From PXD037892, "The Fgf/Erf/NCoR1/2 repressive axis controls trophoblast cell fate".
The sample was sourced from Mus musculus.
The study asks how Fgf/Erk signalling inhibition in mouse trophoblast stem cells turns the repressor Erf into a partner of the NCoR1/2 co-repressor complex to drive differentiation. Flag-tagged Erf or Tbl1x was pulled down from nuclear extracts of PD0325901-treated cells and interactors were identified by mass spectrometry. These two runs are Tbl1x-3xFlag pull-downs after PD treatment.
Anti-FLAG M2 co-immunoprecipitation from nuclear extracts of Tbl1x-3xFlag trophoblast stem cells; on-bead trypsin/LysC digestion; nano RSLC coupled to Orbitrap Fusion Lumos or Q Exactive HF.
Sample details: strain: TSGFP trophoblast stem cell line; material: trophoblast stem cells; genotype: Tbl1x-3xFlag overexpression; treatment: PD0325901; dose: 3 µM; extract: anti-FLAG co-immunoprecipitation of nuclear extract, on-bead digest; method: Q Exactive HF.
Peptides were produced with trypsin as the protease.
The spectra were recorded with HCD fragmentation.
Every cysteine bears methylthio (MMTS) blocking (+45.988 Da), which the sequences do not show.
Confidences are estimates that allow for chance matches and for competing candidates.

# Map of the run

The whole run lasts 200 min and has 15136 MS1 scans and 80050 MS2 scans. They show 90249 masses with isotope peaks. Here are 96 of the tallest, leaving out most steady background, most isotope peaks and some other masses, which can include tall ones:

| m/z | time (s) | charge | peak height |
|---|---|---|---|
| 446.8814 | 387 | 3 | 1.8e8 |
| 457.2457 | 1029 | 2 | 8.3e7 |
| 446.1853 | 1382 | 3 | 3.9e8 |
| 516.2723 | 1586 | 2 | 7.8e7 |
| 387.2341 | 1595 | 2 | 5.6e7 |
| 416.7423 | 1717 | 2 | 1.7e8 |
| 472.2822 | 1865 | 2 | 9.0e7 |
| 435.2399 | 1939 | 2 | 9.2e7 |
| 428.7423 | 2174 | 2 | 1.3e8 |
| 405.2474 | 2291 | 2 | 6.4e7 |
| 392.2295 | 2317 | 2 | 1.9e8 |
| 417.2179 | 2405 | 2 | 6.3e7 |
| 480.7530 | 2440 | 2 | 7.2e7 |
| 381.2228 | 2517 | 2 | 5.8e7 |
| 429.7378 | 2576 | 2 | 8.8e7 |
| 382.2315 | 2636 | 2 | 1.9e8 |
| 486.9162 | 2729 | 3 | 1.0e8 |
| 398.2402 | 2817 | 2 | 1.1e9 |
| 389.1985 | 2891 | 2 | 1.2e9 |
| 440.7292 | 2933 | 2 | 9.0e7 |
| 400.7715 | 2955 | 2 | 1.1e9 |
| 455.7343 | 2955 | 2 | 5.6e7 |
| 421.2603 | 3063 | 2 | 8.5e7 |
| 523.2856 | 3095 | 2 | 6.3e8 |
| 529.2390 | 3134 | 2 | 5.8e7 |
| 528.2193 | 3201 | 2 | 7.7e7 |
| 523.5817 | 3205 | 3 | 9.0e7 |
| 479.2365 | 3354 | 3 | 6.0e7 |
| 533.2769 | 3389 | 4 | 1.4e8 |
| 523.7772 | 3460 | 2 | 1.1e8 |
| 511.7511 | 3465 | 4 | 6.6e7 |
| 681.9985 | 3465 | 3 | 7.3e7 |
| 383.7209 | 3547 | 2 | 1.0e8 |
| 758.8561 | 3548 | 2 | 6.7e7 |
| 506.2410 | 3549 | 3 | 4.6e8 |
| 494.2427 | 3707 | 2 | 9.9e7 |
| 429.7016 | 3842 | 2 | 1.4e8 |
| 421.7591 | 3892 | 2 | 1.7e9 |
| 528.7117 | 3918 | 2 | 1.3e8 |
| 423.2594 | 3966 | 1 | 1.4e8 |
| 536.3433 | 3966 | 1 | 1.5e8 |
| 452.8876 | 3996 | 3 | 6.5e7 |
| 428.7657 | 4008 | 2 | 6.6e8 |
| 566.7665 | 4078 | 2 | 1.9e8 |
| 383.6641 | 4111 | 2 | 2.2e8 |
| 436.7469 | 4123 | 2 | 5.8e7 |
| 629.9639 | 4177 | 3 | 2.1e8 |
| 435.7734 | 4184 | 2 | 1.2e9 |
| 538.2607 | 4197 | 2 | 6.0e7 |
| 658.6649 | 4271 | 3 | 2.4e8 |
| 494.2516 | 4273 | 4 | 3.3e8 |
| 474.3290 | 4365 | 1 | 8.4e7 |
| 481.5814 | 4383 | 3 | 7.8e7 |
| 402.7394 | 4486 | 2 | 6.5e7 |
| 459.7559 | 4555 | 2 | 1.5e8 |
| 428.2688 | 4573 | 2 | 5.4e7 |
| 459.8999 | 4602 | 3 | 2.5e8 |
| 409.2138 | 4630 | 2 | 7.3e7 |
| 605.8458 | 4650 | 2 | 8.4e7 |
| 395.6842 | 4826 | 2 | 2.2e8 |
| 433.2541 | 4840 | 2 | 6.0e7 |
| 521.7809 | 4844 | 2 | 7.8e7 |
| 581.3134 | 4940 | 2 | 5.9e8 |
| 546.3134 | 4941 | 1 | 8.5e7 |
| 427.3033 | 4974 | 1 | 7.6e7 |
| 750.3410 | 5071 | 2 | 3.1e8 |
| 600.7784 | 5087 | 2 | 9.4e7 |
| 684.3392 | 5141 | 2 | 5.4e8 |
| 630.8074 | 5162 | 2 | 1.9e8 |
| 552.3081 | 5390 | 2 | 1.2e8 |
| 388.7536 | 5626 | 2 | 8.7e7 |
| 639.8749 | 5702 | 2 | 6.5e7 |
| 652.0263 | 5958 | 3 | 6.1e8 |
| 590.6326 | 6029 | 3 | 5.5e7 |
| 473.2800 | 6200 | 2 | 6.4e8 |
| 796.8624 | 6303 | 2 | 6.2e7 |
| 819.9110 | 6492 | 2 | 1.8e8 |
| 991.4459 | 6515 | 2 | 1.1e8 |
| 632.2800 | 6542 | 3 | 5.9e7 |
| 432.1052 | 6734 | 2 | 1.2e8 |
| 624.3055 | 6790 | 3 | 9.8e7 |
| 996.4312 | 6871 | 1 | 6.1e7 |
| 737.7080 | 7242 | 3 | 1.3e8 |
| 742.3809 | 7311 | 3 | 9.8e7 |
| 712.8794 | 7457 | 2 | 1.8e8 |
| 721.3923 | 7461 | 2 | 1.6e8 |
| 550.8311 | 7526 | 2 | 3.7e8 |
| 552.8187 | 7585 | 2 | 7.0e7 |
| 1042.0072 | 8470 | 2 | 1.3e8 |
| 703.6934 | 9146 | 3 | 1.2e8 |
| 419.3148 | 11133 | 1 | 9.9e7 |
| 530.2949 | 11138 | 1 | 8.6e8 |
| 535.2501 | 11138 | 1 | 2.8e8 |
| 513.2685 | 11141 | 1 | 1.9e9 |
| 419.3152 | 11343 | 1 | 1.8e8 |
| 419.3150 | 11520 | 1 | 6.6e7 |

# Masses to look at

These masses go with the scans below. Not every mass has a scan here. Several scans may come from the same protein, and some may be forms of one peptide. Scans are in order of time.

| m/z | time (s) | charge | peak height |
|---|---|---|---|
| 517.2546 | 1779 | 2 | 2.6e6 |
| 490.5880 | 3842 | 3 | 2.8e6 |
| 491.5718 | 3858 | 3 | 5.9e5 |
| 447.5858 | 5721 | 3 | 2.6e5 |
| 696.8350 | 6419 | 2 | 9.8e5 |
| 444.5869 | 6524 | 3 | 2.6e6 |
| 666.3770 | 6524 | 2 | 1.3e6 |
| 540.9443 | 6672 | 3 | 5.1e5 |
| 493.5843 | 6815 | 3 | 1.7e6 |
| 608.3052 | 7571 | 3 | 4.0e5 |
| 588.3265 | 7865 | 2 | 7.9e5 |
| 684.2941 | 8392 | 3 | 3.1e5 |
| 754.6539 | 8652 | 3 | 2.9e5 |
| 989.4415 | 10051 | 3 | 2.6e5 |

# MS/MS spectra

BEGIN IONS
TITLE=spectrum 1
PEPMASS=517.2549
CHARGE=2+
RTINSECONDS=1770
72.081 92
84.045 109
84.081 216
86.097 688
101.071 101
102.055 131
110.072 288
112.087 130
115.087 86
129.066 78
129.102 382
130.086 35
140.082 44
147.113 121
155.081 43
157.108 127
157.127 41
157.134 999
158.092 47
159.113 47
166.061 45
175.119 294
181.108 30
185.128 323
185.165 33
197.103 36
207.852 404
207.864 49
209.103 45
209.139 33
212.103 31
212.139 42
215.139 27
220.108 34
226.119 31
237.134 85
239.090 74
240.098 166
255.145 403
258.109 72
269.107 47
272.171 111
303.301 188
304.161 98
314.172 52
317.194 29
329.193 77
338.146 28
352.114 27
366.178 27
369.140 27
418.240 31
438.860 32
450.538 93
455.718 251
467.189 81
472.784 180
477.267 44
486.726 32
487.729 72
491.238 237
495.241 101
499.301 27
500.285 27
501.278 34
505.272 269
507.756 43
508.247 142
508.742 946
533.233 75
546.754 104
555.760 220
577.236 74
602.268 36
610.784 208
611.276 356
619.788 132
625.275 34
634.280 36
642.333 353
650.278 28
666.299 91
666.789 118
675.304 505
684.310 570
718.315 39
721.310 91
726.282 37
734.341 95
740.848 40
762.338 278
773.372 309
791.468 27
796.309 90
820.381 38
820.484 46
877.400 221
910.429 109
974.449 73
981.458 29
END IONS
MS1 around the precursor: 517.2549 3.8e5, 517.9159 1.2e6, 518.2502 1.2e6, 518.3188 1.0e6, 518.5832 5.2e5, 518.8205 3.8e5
Peak identities: 72.081: immonium V | 84.045: immonium Q-NH3 | 101.071: immonium Q | 112.087: immonium R-NH3 | 157.108: y1-H2O | 158.092: y1-NH3 | 175.119: y1 | 197.103: b2-NH3 | 255.145: y2-NH3 | 272.171: y2 | 501.278: y4 | 508.247: precursor-H2O++ | 508.742: precursor-NH3++ | 533.233: b5 | 634.280: b6 | 650.278: y5 | 721.310: y6 | 734.341: a7 | 762.338: b7 | 820.381: y7 | 877.400: y8
Best hit: RGVACTQPR (high, 99%)
Apparently also in the isolation window: ALEQEAHMHSTAAR, charge 3, m/z 517.91; its peaks: 185.128: b2 | 314.172: b3 | 317.194: y3 | 418.240: y4 | 505.272: y5 | 642.333: y6 | 773.372: y7 | 910.429: y8

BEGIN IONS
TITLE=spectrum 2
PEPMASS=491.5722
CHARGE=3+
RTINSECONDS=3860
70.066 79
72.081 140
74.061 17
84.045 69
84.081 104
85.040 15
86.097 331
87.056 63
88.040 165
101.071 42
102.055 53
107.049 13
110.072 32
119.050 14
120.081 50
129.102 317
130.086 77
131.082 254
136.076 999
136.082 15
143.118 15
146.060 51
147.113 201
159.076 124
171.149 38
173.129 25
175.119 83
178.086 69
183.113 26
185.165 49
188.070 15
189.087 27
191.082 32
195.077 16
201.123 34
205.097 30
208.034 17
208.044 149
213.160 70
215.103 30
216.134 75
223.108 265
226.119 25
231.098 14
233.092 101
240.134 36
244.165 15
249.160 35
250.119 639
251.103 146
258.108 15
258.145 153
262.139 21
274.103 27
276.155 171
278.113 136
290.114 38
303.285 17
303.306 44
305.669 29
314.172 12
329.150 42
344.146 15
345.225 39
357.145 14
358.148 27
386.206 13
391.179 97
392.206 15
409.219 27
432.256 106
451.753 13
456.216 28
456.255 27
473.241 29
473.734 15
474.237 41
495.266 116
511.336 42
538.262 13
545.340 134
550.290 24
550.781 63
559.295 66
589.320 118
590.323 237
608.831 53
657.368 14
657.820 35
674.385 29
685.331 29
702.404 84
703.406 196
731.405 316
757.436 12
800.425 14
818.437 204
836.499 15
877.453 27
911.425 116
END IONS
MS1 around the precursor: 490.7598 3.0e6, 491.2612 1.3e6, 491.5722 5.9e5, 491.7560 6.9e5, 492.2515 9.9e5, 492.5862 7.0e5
Peak identities: 70.066: immonium P | 74.061: immonium T | 84.045: immonium E-H2O | 84.081: immonium K-NH3 | 102.055: immonium E | 120.081: immonium F | 131.082: a2 | 159.076: b2 | 175.119: y1 | 329.150: b4-H2O | 409.219: y3 | 456.216: y7++ | 538.262: y4 | 657.820: y11++ | 685.331: y5 | 911.425: y7
Best hit: SASTSKPEFEFSR (fairly high, 90%)

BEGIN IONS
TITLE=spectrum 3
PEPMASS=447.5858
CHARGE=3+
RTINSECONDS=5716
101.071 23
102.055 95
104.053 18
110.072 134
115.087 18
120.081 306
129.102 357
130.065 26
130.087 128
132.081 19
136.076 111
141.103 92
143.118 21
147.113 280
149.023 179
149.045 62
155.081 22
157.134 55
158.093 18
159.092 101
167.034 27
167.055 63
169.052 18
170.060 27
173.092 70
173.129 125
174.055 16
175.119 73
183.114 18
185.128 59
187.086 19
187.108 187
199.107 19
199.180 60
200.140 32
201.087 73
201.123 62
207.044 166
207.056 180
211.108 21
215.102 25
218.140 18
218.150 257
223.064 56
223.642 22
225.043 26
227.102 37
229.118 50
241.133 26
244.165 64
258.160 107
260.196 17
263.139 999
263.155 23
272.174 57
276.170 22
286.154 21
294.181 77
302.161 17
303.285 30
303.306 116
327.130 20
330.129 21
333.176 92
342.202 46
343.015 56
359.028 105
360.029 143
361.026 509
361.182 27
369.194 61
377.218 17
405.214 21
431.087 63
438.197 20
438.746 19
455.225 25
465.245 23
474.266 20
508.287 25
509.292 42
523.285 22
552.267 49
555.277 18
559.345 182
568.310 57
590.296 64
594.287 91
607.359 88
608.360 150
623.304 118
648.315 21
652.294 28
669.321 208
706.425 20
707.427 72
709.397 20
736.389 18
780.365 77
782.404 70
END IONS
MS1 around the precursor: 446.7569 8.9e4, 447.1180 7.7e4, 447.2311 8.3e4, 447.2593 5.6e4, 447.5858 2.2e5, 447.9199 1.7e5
Peak identities: 129.102: y1-H2O | 130.087: y1-NH3 | 147.113: y1 | 187.108: a2 | 200.140: y2-H2O | 201.123: y2-NH3 | 215.102: b2 | 218.150: y2 | 333.176: y3 | 555.277: b5 | 559.345: y5 | 652.294: b6-NH3 | 669.321: b6 | 782.404: b7
Best hit: DVKPDNLLLDAK (high, 99%)
Apparently also in the isolation window: FKTPELAEEFK, charge 3, m/z 446.90; its peaks: 276.170: b2 | 294.181: y2 | 377.218: b3 | 552.267: y4 | 623.304: y5 | 736.389: y6

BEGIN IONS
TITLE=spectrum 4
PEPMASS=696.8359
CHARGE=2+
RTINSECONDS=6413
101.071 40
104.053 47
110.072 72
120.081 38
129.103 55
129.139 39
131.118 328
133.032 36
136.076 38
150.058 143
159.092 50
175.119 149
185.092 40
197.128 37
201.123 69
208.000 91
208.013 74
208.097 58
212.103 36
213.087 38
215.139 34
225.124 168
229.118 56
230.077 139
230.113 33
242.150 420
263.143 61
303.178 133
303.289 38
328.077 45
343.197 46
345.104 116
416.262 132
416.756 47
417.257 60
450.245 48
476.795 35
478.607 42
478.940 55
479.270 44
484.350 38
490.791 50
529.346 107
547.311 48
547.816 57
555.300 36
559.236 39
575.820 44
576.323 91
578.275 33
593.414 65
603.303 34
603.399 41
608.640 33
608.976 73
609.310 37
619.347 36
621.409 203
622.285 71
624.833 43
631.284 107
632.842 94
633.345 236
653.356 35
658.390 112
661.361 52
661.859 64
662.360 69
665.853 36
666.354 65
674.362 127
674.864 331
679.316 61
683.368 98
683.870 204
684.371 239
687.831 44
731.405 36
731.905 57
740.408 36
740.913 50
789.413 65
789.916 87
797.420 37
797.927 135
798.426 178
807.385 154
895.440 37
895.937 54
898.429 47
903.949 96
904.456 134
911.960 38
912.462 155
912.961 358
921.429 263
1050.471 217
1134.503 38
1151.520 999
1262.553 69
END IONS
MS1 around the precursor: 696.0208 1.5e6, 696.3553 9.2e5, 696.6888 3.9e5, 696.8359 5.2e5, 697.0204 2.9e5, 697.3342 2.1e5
Peak identities: 101.071: immonium Q | 175.119: y1 | 225.124: b2-NH3 | 242.150: b2 | 303.178: y2 | 343.197: b3 | 416.262: y3 | 529.346: y4 | 631.284: y10-H2O++ | 658.390: y5 | 687.831: precursor-H2O++ | 807.385: y6 | 921.429: y7 | 1050.471: y8 | 1134.503: y9-NH3 | 1151.520: y9 | 1262.553: y10-NH3
Best hit: LQTENCELLQR (high, 99%)

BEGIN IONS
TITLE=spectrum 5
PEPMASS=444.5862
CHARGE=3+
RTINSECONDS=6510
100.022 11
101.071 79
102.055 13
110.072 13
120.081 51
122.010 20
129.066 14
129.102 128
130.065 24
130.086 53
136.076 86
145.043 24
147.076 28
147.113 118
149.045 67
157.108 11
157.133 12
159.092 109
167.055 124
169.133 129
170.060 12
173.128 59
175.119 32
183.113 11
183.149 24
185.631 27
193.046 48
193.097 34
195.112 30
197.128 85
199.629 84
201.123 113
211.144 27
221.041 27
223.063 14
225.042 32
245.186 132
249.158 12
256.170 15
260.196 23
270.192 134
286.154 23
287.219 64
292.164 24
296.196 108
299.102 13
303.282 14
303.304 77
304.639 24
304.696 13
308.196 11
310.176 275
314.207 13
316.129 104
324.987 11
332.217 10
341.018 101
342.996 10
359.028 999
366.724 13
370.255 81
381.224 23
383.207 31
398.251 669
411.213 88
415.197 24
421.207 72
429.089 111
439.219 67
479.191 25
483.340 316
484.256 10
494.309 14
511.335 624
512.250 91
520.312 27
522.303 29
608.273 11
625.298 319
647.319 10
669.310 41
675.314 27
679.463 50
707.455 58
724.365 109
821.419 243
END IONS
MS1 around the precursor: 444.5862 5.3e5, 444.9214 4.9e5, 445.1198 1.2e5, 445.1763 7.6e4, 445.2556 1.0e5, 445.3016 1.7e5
Peak identities: 101.071: immonium Q | 102.055: immonium E | 129.102: y1-H2O | 130.086: y1-NH3 | 136.076: immonium Y | 147.076: y2-NH3++ | 147.113: y1 | 159.092: immonium W | 169.133: PV-CO internal | 183.149: LP-CO internal | 197.128: PV internal | 199.629: b3++ | 211.144: LP internal | 256.170: b4++ | 270.192: b2 | 286.154: VW internal | 292.164: y2-H2O | 304.639: y4-NH3++ | 304.696: b5++ | 310.176: y2 | 316.129: WE internal | 370.255: a3 | 381.224: b3-NH3 | 383.207: PVW internal | 398.251: b3 | 411.213: y6++ | 415.197: VWE internal | 421.207: y3-H2O | 439.219: y3 | 479.191: WEY internal | 483.340: a4 | 494.309: b4-NH3 | 511.335: b4 | 512.250: PVWE internal | 608.273: y4-NH3 | 625.298: y4 | 675.314: PVWEY internal | 679.463: a6 | 707.455: b6 | 724.365: y5 | 821.419: y6
Best hit: RLQLPVWEYK (high, 99%)

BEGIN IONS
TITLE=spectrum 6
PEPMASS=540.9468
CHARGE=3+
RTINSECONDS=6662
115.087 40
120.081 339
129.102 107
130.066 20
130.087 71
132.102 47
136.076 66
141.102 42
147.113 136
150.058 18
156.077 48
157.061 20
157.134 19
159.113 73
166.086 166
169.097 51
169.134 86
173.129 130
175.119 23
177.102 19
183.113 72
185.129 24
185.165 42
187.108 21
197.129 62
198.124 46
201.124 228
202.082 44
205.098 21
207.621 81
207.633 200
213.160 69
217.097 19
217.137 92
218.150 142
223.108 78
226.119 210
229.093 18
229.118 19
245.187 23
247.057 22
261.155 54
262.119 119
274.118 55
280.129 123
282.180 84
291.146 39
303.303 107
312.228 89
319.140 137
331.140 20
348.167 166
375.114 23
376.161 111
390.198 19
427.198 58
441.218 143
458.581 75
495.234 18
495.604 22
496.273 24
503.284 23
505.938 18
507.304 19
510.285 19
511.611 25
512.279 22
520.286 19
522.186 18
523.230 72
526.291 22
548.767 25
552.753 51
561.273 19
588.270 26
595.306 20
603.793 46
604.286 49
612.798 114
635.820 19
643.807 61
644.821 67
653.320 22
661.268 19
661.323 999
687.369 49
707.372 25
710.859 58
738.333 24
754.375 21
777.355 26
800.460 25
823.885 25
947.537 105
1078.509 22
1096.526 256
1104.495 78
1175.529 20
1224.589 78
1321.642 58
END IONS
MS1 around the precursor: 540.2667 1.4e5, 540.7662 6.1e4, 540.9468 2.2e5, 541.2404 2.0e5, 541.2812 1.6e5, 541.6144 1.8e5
Peak identities: 120.081: immonium F | 129.102: y1-H2O | 130.087: y1-NH3 | 147.113: y1 | 159.113: SV-CO internal | 169.097: SV-H2O internal | 169.134: VP-CO internal | 173.129: a2 | 183.113: b2-H2O | 187.108: SV internal | 197.129: VP internal | 198.124: PQ-CO internal | 201.124: b2 | 218.150: y2 | 226.119: PQ internal | 282.180: b3-H2O | 375.114: PQC internal | 441.218: y11+++ | 522.186: PQCF internal | 548.767: y9++ | 603.793: y10-H2O++ | 604.286: y10-NH3++ | 612.798: y10++ | 661.323: y11++ | 710.859: y12++ | 754.375: y13++ | 777.355: PQCFVR internal | 800.460: y7 | 947.537: y8 | 1078.509: y9-H2O | 1096.526: y9 | 1224.589: y10 | 1321.642: y11
Best hit: LSVPQCFVRPTEAK (high, 99%)

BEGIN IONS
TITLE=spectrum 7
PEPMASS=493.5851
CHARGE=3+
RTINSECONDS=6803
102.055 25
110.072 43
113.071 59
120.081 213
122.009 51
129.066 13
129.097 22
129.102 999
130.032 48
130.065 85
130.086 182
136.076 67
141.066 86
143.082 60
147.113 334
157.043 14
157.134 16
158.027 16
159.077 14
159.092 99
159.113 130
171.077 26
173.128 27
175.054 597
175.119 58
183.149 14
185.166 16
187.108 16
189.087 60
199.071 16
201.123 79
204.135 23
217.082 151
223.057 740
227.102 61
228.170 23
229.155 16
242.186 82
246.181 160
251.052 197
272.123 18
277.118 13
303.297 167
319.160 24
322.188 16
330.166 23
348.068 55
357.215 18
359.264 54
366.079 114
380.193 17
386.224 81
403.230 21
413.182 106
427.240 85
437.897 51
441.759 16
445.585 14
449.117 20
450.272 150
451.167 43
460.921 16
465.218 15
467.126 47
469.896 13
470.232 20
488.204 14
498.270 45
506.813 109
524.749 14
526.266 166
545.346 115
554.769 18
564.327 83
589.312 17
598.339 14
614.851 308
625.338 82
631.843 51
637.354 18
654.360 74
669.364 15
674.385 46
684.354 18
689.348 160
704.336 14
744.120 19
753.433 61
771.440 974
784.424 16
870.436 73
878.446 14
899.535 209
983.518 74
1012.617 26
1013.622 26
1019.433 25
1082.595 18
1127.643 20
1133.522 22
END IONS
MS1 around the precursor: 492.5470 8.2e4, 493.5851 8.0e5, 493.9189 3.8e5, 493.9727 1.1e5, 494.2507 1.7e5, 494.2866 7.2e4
Peak identities: 102.055: immonium E | 129.102: y1-H2O | 130.086: y1-NH3 | 147.113: y1 | 159.092: immonium W | 189.087: TD-CO internal | 199.071: TD-H2O internal | 217.082: TD internal | 223.057: a2 | 227.102: PE internal | 228.170: y2-H2O | 229.155: y2-NH3 | 242.186: IK internal | 246.181: y2 | 251.052: b2 | 330.166: TDI internal | 348.068: CTD-H2O internal | 357.215: DIK internal | 359.264: y3 | 366.079: CTD internal | 386.224: y6++ | 413.182: PEW internal | 441.759: y7-NH3++ | 449.117: b4-H2O | 450.272: y7++ | 467.126: b4 | 506.813: y8++ | 526.266: PEWL internal | 545.346: y4 | 564.327: y9++ | 614.851: y10++ | 625.338: PEWLV internal | 674.385: y5 | 689.348: y11++ | 753.433: y6-H2O | 771.440: y6 | 899.535: y7 | 1012.617: y8 | 1013.622: y8 isotope | 1127.643: y9
Best hit: TCTDIKPEWLVK (high, 99%)

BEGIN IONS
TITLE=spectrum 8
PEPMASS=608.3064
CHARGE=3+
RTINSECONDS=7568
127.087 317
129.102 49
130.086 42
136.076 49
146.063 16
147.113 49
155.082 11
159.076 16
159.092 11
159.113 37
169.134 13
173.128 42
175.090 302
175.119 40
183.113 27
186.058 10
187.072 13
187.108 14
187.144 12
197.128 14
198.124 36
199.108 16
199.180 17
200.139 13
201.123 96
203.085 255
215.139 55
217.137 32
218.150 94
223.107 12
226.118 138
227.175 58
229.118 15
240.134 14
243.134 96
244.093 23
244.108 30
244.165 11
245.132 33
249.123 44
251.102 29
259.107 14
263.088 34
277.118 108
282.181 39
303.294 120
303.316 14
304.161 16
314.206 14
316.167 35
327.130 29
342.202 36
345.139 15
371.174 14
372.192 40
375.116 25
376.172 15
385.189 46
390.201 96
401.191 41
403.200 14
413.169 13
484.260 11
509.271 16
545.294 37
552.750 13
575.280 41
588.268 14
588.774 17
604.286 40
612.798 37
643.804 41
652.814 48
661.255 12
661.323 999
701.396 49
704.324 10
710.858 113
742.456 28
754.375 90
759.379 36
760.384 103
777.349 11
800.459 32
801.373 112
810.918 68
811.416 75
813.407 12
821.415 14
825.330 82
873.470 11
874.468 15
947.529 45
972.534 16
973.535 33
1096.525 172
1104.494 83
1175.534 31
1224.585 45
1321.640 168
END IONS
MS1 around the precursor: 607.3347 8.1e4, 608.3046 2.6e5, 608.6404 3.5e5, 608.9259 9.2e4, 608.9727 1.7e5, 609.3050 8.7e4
Relative to scan 6, the neutral mass is about 202.08 Da heavier. Shared peaks include scan 6's y8, y9, y10, y10++, y11, y11++, y12++ and y13++. Moved by the same mass: that scan's b2 to 403.200 (b4 here).
Peak identities: 129.102: y1-H2O | 130.086: y1-NH3 | 147.113: y1 | 159.113: SV-CO internal | 169.134: VP-CO internal | 175.090: a2 | 187.108: SV internal | 197.128: VP internal | 198.124: PQ-CO internal | 199.108: PT internal | 200.139: y2-H2O | 201.123: y2-NH3 | 203.085: b2 | 217.137: ML-CO internal | 218.150: y2 | 226.118: PQ internal | 245.132: ML internal | 316.167: b3 | 375.116: PQC internal | 385.189: b4-H2O | 403.200: b4 | 484.260: b5-H2O | 545.294: y5 | 604.286: y10-NH3++ | 612.798: y10++ | 652.814: y11-NH3++ | 661.323: y11++ | 701.396: y6 | 710.858: y12++ | 754.375: y13++ | 777.349: PQCFVR internal | 800.459: y7 | 810.918: y14++ | 811.416: y14++ isotope | 947.529: y8 | 1096.525: y9 | 1104.494: b10-H2O | 1224.585: y10 | 1321.640: y11
Best hit: AMLSVPQCFVRPTEAK (high, 99%)

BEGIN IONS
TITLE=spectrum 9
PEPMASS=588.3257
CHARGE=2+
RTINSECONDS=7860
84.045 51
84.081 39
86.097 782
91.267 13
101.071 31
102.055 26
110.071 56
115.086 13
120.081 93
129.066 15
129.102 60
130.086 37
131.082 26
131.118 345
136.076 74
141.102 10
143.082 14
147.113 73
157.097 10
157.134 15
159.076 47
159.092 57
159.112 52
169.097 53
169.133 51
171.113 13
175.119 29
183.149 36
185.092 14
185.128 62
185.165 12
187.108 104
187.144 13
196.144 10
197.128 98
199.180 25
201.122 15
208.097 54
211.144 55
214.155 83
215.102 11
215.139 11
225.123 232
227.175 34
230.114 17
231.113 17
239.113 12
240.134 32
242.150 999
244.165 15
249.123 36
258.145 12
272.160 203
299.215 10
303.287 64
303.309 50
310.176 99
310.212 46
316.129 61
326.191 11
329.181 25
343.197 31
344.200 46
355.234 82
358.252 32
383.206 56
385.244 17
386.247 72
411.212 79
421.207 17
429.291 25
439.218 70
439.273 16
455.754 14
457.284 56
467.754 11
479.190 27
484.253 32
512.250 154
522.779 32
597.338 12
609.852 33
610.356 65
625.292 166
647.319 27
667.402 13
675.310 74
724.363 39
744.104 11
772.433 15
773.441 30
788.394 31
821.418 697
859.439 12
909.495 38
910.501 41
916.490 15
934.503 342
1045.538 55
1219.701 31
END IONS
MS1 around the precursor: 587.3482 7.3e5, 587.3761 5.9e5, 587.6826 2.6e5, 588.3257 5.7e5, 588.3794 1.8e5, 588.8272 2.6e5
Against scan 5, the neutral mass is about 156.10 Da lighter. The peaks in common include scan 5's y1, y2, y3, y4, y5, y6 and y6++. Moved by the same mass: that scan's b3 to 242.150 (b2 here), b4 to 355.234 (b3 here).
Peak identities: 84.045: immonium E-H2O | 84.081: immonium K-NH3 | 86.097: immonium L/I | 101.071: immonium Q | 102.055: immonium E | 129.102: y1-H2O | 130.086: y1-NH3 | 136.076: immonium Y | 147.113: y1 | 159.092: immonium W | 169.133: PV-CO internal | 183.149: LP-CO internal | 197.128: PV internal | 211.144: LP internal | 214.155: a2 | 225.123: b2-NH3 | 242.150: b2 | 310.176: y2 | 310.212: LPV internal | 316.129: WE internal | 355.234: b3 | 383.206: PVW internal | 411.212: y6++ | 421.207: y3-H2O | 439.218: y3 | 467.754: y7++ | 479.190: WEY internal | 512.250: PVWE internal | 522.779: y8-H2O++ | 625.292: y4 | 675.310: PVWEY internal | 724.363: y5 | 821.418: y6 | 916.490: y7-H2O | 934.503: y7 | 1045.538: y8-NH3
Best hit: LQLPVWEYK (high, 99%)

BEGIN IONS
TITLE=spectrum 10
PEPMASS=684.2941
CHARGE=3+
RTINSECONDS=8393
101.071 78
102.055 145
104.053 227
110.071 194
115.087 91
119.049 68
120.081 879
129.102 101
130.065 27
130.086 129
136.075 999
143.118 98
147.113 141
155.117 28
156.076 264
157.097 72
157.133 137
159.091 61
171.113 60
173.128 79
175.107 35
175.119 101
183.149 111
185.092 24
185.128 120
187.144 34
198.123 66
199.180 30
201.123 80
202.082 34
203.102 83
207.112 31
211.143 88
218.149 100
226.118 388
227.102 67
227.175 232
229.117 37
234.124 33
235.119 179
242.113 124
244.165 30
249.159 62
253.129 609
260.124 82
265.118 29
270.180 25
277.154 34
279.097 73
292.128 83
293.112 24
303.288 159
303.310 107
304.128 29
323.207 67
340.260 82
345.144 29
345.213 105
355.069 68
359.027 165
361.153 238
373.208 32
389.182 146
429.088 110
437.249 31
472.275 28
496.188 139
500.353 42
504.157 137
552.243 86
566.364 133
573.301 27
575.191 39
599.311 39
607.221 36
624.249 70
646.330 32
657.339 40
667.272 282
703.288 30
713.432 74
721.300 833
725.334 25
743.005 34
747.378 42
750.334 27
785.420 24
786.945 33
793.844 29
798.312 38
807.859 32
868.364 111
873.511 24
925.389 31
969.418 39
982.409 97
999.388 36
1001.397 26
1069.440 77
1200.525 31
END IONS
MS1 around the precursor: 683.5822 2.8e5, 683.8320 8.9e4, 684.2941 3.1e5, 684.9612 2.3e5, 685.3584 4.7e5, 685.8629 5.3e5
Peak identities: 101.071: immonium Q | 102.055: immonium E | 104.053: immonium M | 120.081: immonium F | 129.102: y1-H2O | 130.086: y1-NH3 | 136.075: immonium Y | 147.113: y1 | 157.133: a2 | 185.128: b2 | 198.123: PQ-CO internal | 201.123: y2-NH3 | 202.082: SN internal | 218.149: y2 | 226.118: PQ internal | 279.097: YD internal | 292.128: QY internal | 361.153: y6++ | 389.182: PQY internal | 496.188: y4 | 504.157: PQCE internal | 552.243: PQYY internal | 573.301: b5 | 575.191: PQCEA internal | 607.221: y5-NH3 | 624.249: y5 | 667.272: PQYYD internal | 703.288: y6-H2O | 721.300: y6 | 798.312: PQYYDM internal | 868.364: y7 | 982.409: y8 | 1069.440: y9
Best hit: IAPQYYDMSNFPQCEAK (high, 99%)

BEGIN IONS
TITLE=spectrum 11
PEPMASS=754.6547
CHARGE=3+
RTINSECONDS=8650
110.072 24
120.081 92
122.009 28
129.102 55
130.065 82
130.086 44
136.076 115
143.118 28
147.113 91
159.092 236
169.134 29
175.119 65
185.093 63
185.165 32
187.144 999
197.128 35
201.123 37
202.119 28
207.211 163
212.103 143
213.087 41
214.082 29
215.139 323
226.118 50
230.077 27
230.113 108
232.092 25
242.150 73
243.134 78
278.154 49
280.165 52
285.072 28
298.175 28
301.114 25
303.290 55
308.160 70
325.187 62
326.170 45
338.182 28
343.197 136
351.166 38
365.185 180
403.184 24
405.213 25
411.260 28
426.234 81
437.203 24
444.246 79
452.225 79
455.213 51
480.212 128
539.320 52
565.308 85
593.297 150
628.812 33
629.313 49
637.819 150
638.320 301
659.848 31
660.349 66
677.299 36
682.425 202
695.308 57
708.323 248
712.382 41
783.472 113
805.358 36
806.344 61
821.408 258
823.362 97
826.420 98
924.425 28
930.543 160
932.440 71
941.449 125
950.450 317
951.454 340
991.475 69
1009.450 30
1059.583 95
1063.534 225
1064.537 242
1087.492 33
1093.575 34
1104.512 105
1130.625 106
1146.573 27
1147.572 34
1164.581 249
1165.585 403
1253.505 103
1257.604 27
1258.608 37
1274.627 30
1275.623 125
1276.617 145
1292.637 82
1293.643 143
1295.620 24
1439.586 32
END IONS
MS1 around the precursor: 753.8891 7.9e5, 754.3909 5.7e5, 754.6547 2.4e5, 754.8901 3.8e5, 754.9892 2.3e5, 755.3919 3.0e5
Peak identities: 110.072: immonium H | 120.081: immonium F | 136.076: immonium Y | 159.092: immonium W | 175.119: y1 | 338.182: y2 | 403.184: b7-H2O++ | 452.225: y3 | 565.308: y4 | 677.299: b6-H2O | 695.308: b6 | 712.382: y5 | 805.358: b7-H2O | 806.344: b7-NH3 | 823.362: b7 | 826.420: y6 | 924.425: y7-NH3 | 941.449: y7 | 1009.450: b8 | 1087.492: y8-NH3 | 1104.512: y8 | 1253.505: y9 | 1439.586: y10
Best hit: QNHESVQWCYDNFINYR (high, 99%)
Apparently also in the isolation window: TLQTLEIDLDSMK, charge 2, m/z 753.89; its peaks: 147.113: y1 | 215.139: b2 | 278.154: y2 | 343.197: b3 | 365.185: y3 | 444.246: b4 | 480.212: y4 | 593.297: y5 | 708.323: y6 | 821.408: y7 | 950.450: y8 | 1063.534: y9 | 1164.581: y10 | 1292.637: y11

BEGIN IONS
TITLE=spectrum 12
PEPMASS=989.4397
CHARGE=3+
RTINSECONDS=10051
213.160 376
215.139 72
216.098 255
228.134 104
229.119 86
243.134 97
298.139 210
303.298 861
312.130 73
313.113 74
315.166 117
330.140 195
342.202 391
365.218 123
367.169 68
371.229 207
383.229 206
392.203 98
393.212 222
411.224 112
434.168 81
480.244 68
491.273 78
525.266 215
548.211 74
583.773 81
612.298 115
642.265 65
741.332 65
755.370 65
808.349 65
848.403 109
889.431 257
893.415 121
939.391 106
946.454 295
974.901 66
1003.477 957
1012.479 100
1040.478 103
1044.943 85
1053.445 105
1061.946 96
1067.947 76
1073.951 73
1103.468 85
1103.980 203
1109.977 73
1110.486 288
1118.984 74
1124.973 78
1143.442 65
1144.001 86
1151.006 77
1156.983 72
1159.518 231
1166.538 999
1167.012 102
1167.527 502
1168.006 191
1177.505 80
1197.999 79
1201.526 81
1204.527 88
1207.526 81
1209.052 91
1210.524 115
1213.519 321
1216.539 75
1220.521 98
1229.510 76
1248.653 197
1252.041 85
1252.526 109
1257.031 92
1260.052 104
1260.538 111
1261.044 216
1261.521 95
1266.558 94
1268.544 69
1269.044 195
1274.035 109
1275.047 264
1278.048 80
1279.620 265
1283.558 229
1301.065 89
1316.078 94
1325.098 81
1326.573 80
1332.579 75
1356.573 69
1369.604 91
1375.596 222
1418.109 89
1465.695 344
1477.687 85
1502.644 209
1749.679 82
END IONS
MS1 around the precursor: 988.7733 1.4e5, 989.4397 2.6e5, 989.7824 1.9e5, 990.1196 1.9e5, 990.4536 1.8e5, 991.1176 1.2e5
Peak identities: none made
Best hit: unassigned

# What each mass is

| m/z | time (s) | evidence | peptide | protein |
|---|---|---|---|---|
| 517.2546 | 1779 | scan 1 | RGVACTQPR | Dhx15 |
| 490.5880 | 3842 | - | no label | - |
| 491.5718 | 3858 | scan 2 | SASTSKPEFEFSR | Secisbp2 |
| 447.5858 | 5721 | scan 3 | DVKPDNLLLDAK | Stk38l |
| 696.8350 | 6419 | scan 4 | LQTENCELLQR | Uso1 |
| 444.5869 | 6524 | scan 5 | RLQLPVWEYK | Dhx15 |
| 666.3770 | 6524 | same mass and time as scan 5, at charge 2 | RLQLPVWEYK | Dhx15 |
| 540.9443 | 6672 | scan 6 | LSVPQCFVRPTEAK | Dhx15 |
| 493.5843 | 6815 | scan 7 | TCTDIKPEWLVK | Dhx15 |
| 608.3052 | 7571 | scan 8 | AMLSVPQCFVRPTEAK | Dhx15 |
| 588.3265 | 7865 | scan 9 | LQLPVWEYK | Dhx15 |
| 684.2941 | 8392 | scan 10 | IAPQYYDMSNFPQCEAK | Dhx15 |
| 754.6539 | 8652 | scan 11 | QNHESVQWCYDNFINYR | Dhx15 |
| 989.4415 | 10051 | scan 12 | no label | - |

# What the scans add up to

- Scans 1, 5, 6, 7, 8, 9, 10 and 11: 8 peptides of ATP-dependent RNA helicase DHX15 (Dhx15, O35286). These scans cover residues 134-143, 186-194, 592-607, 636-652 and 749-777 of its 795 residues.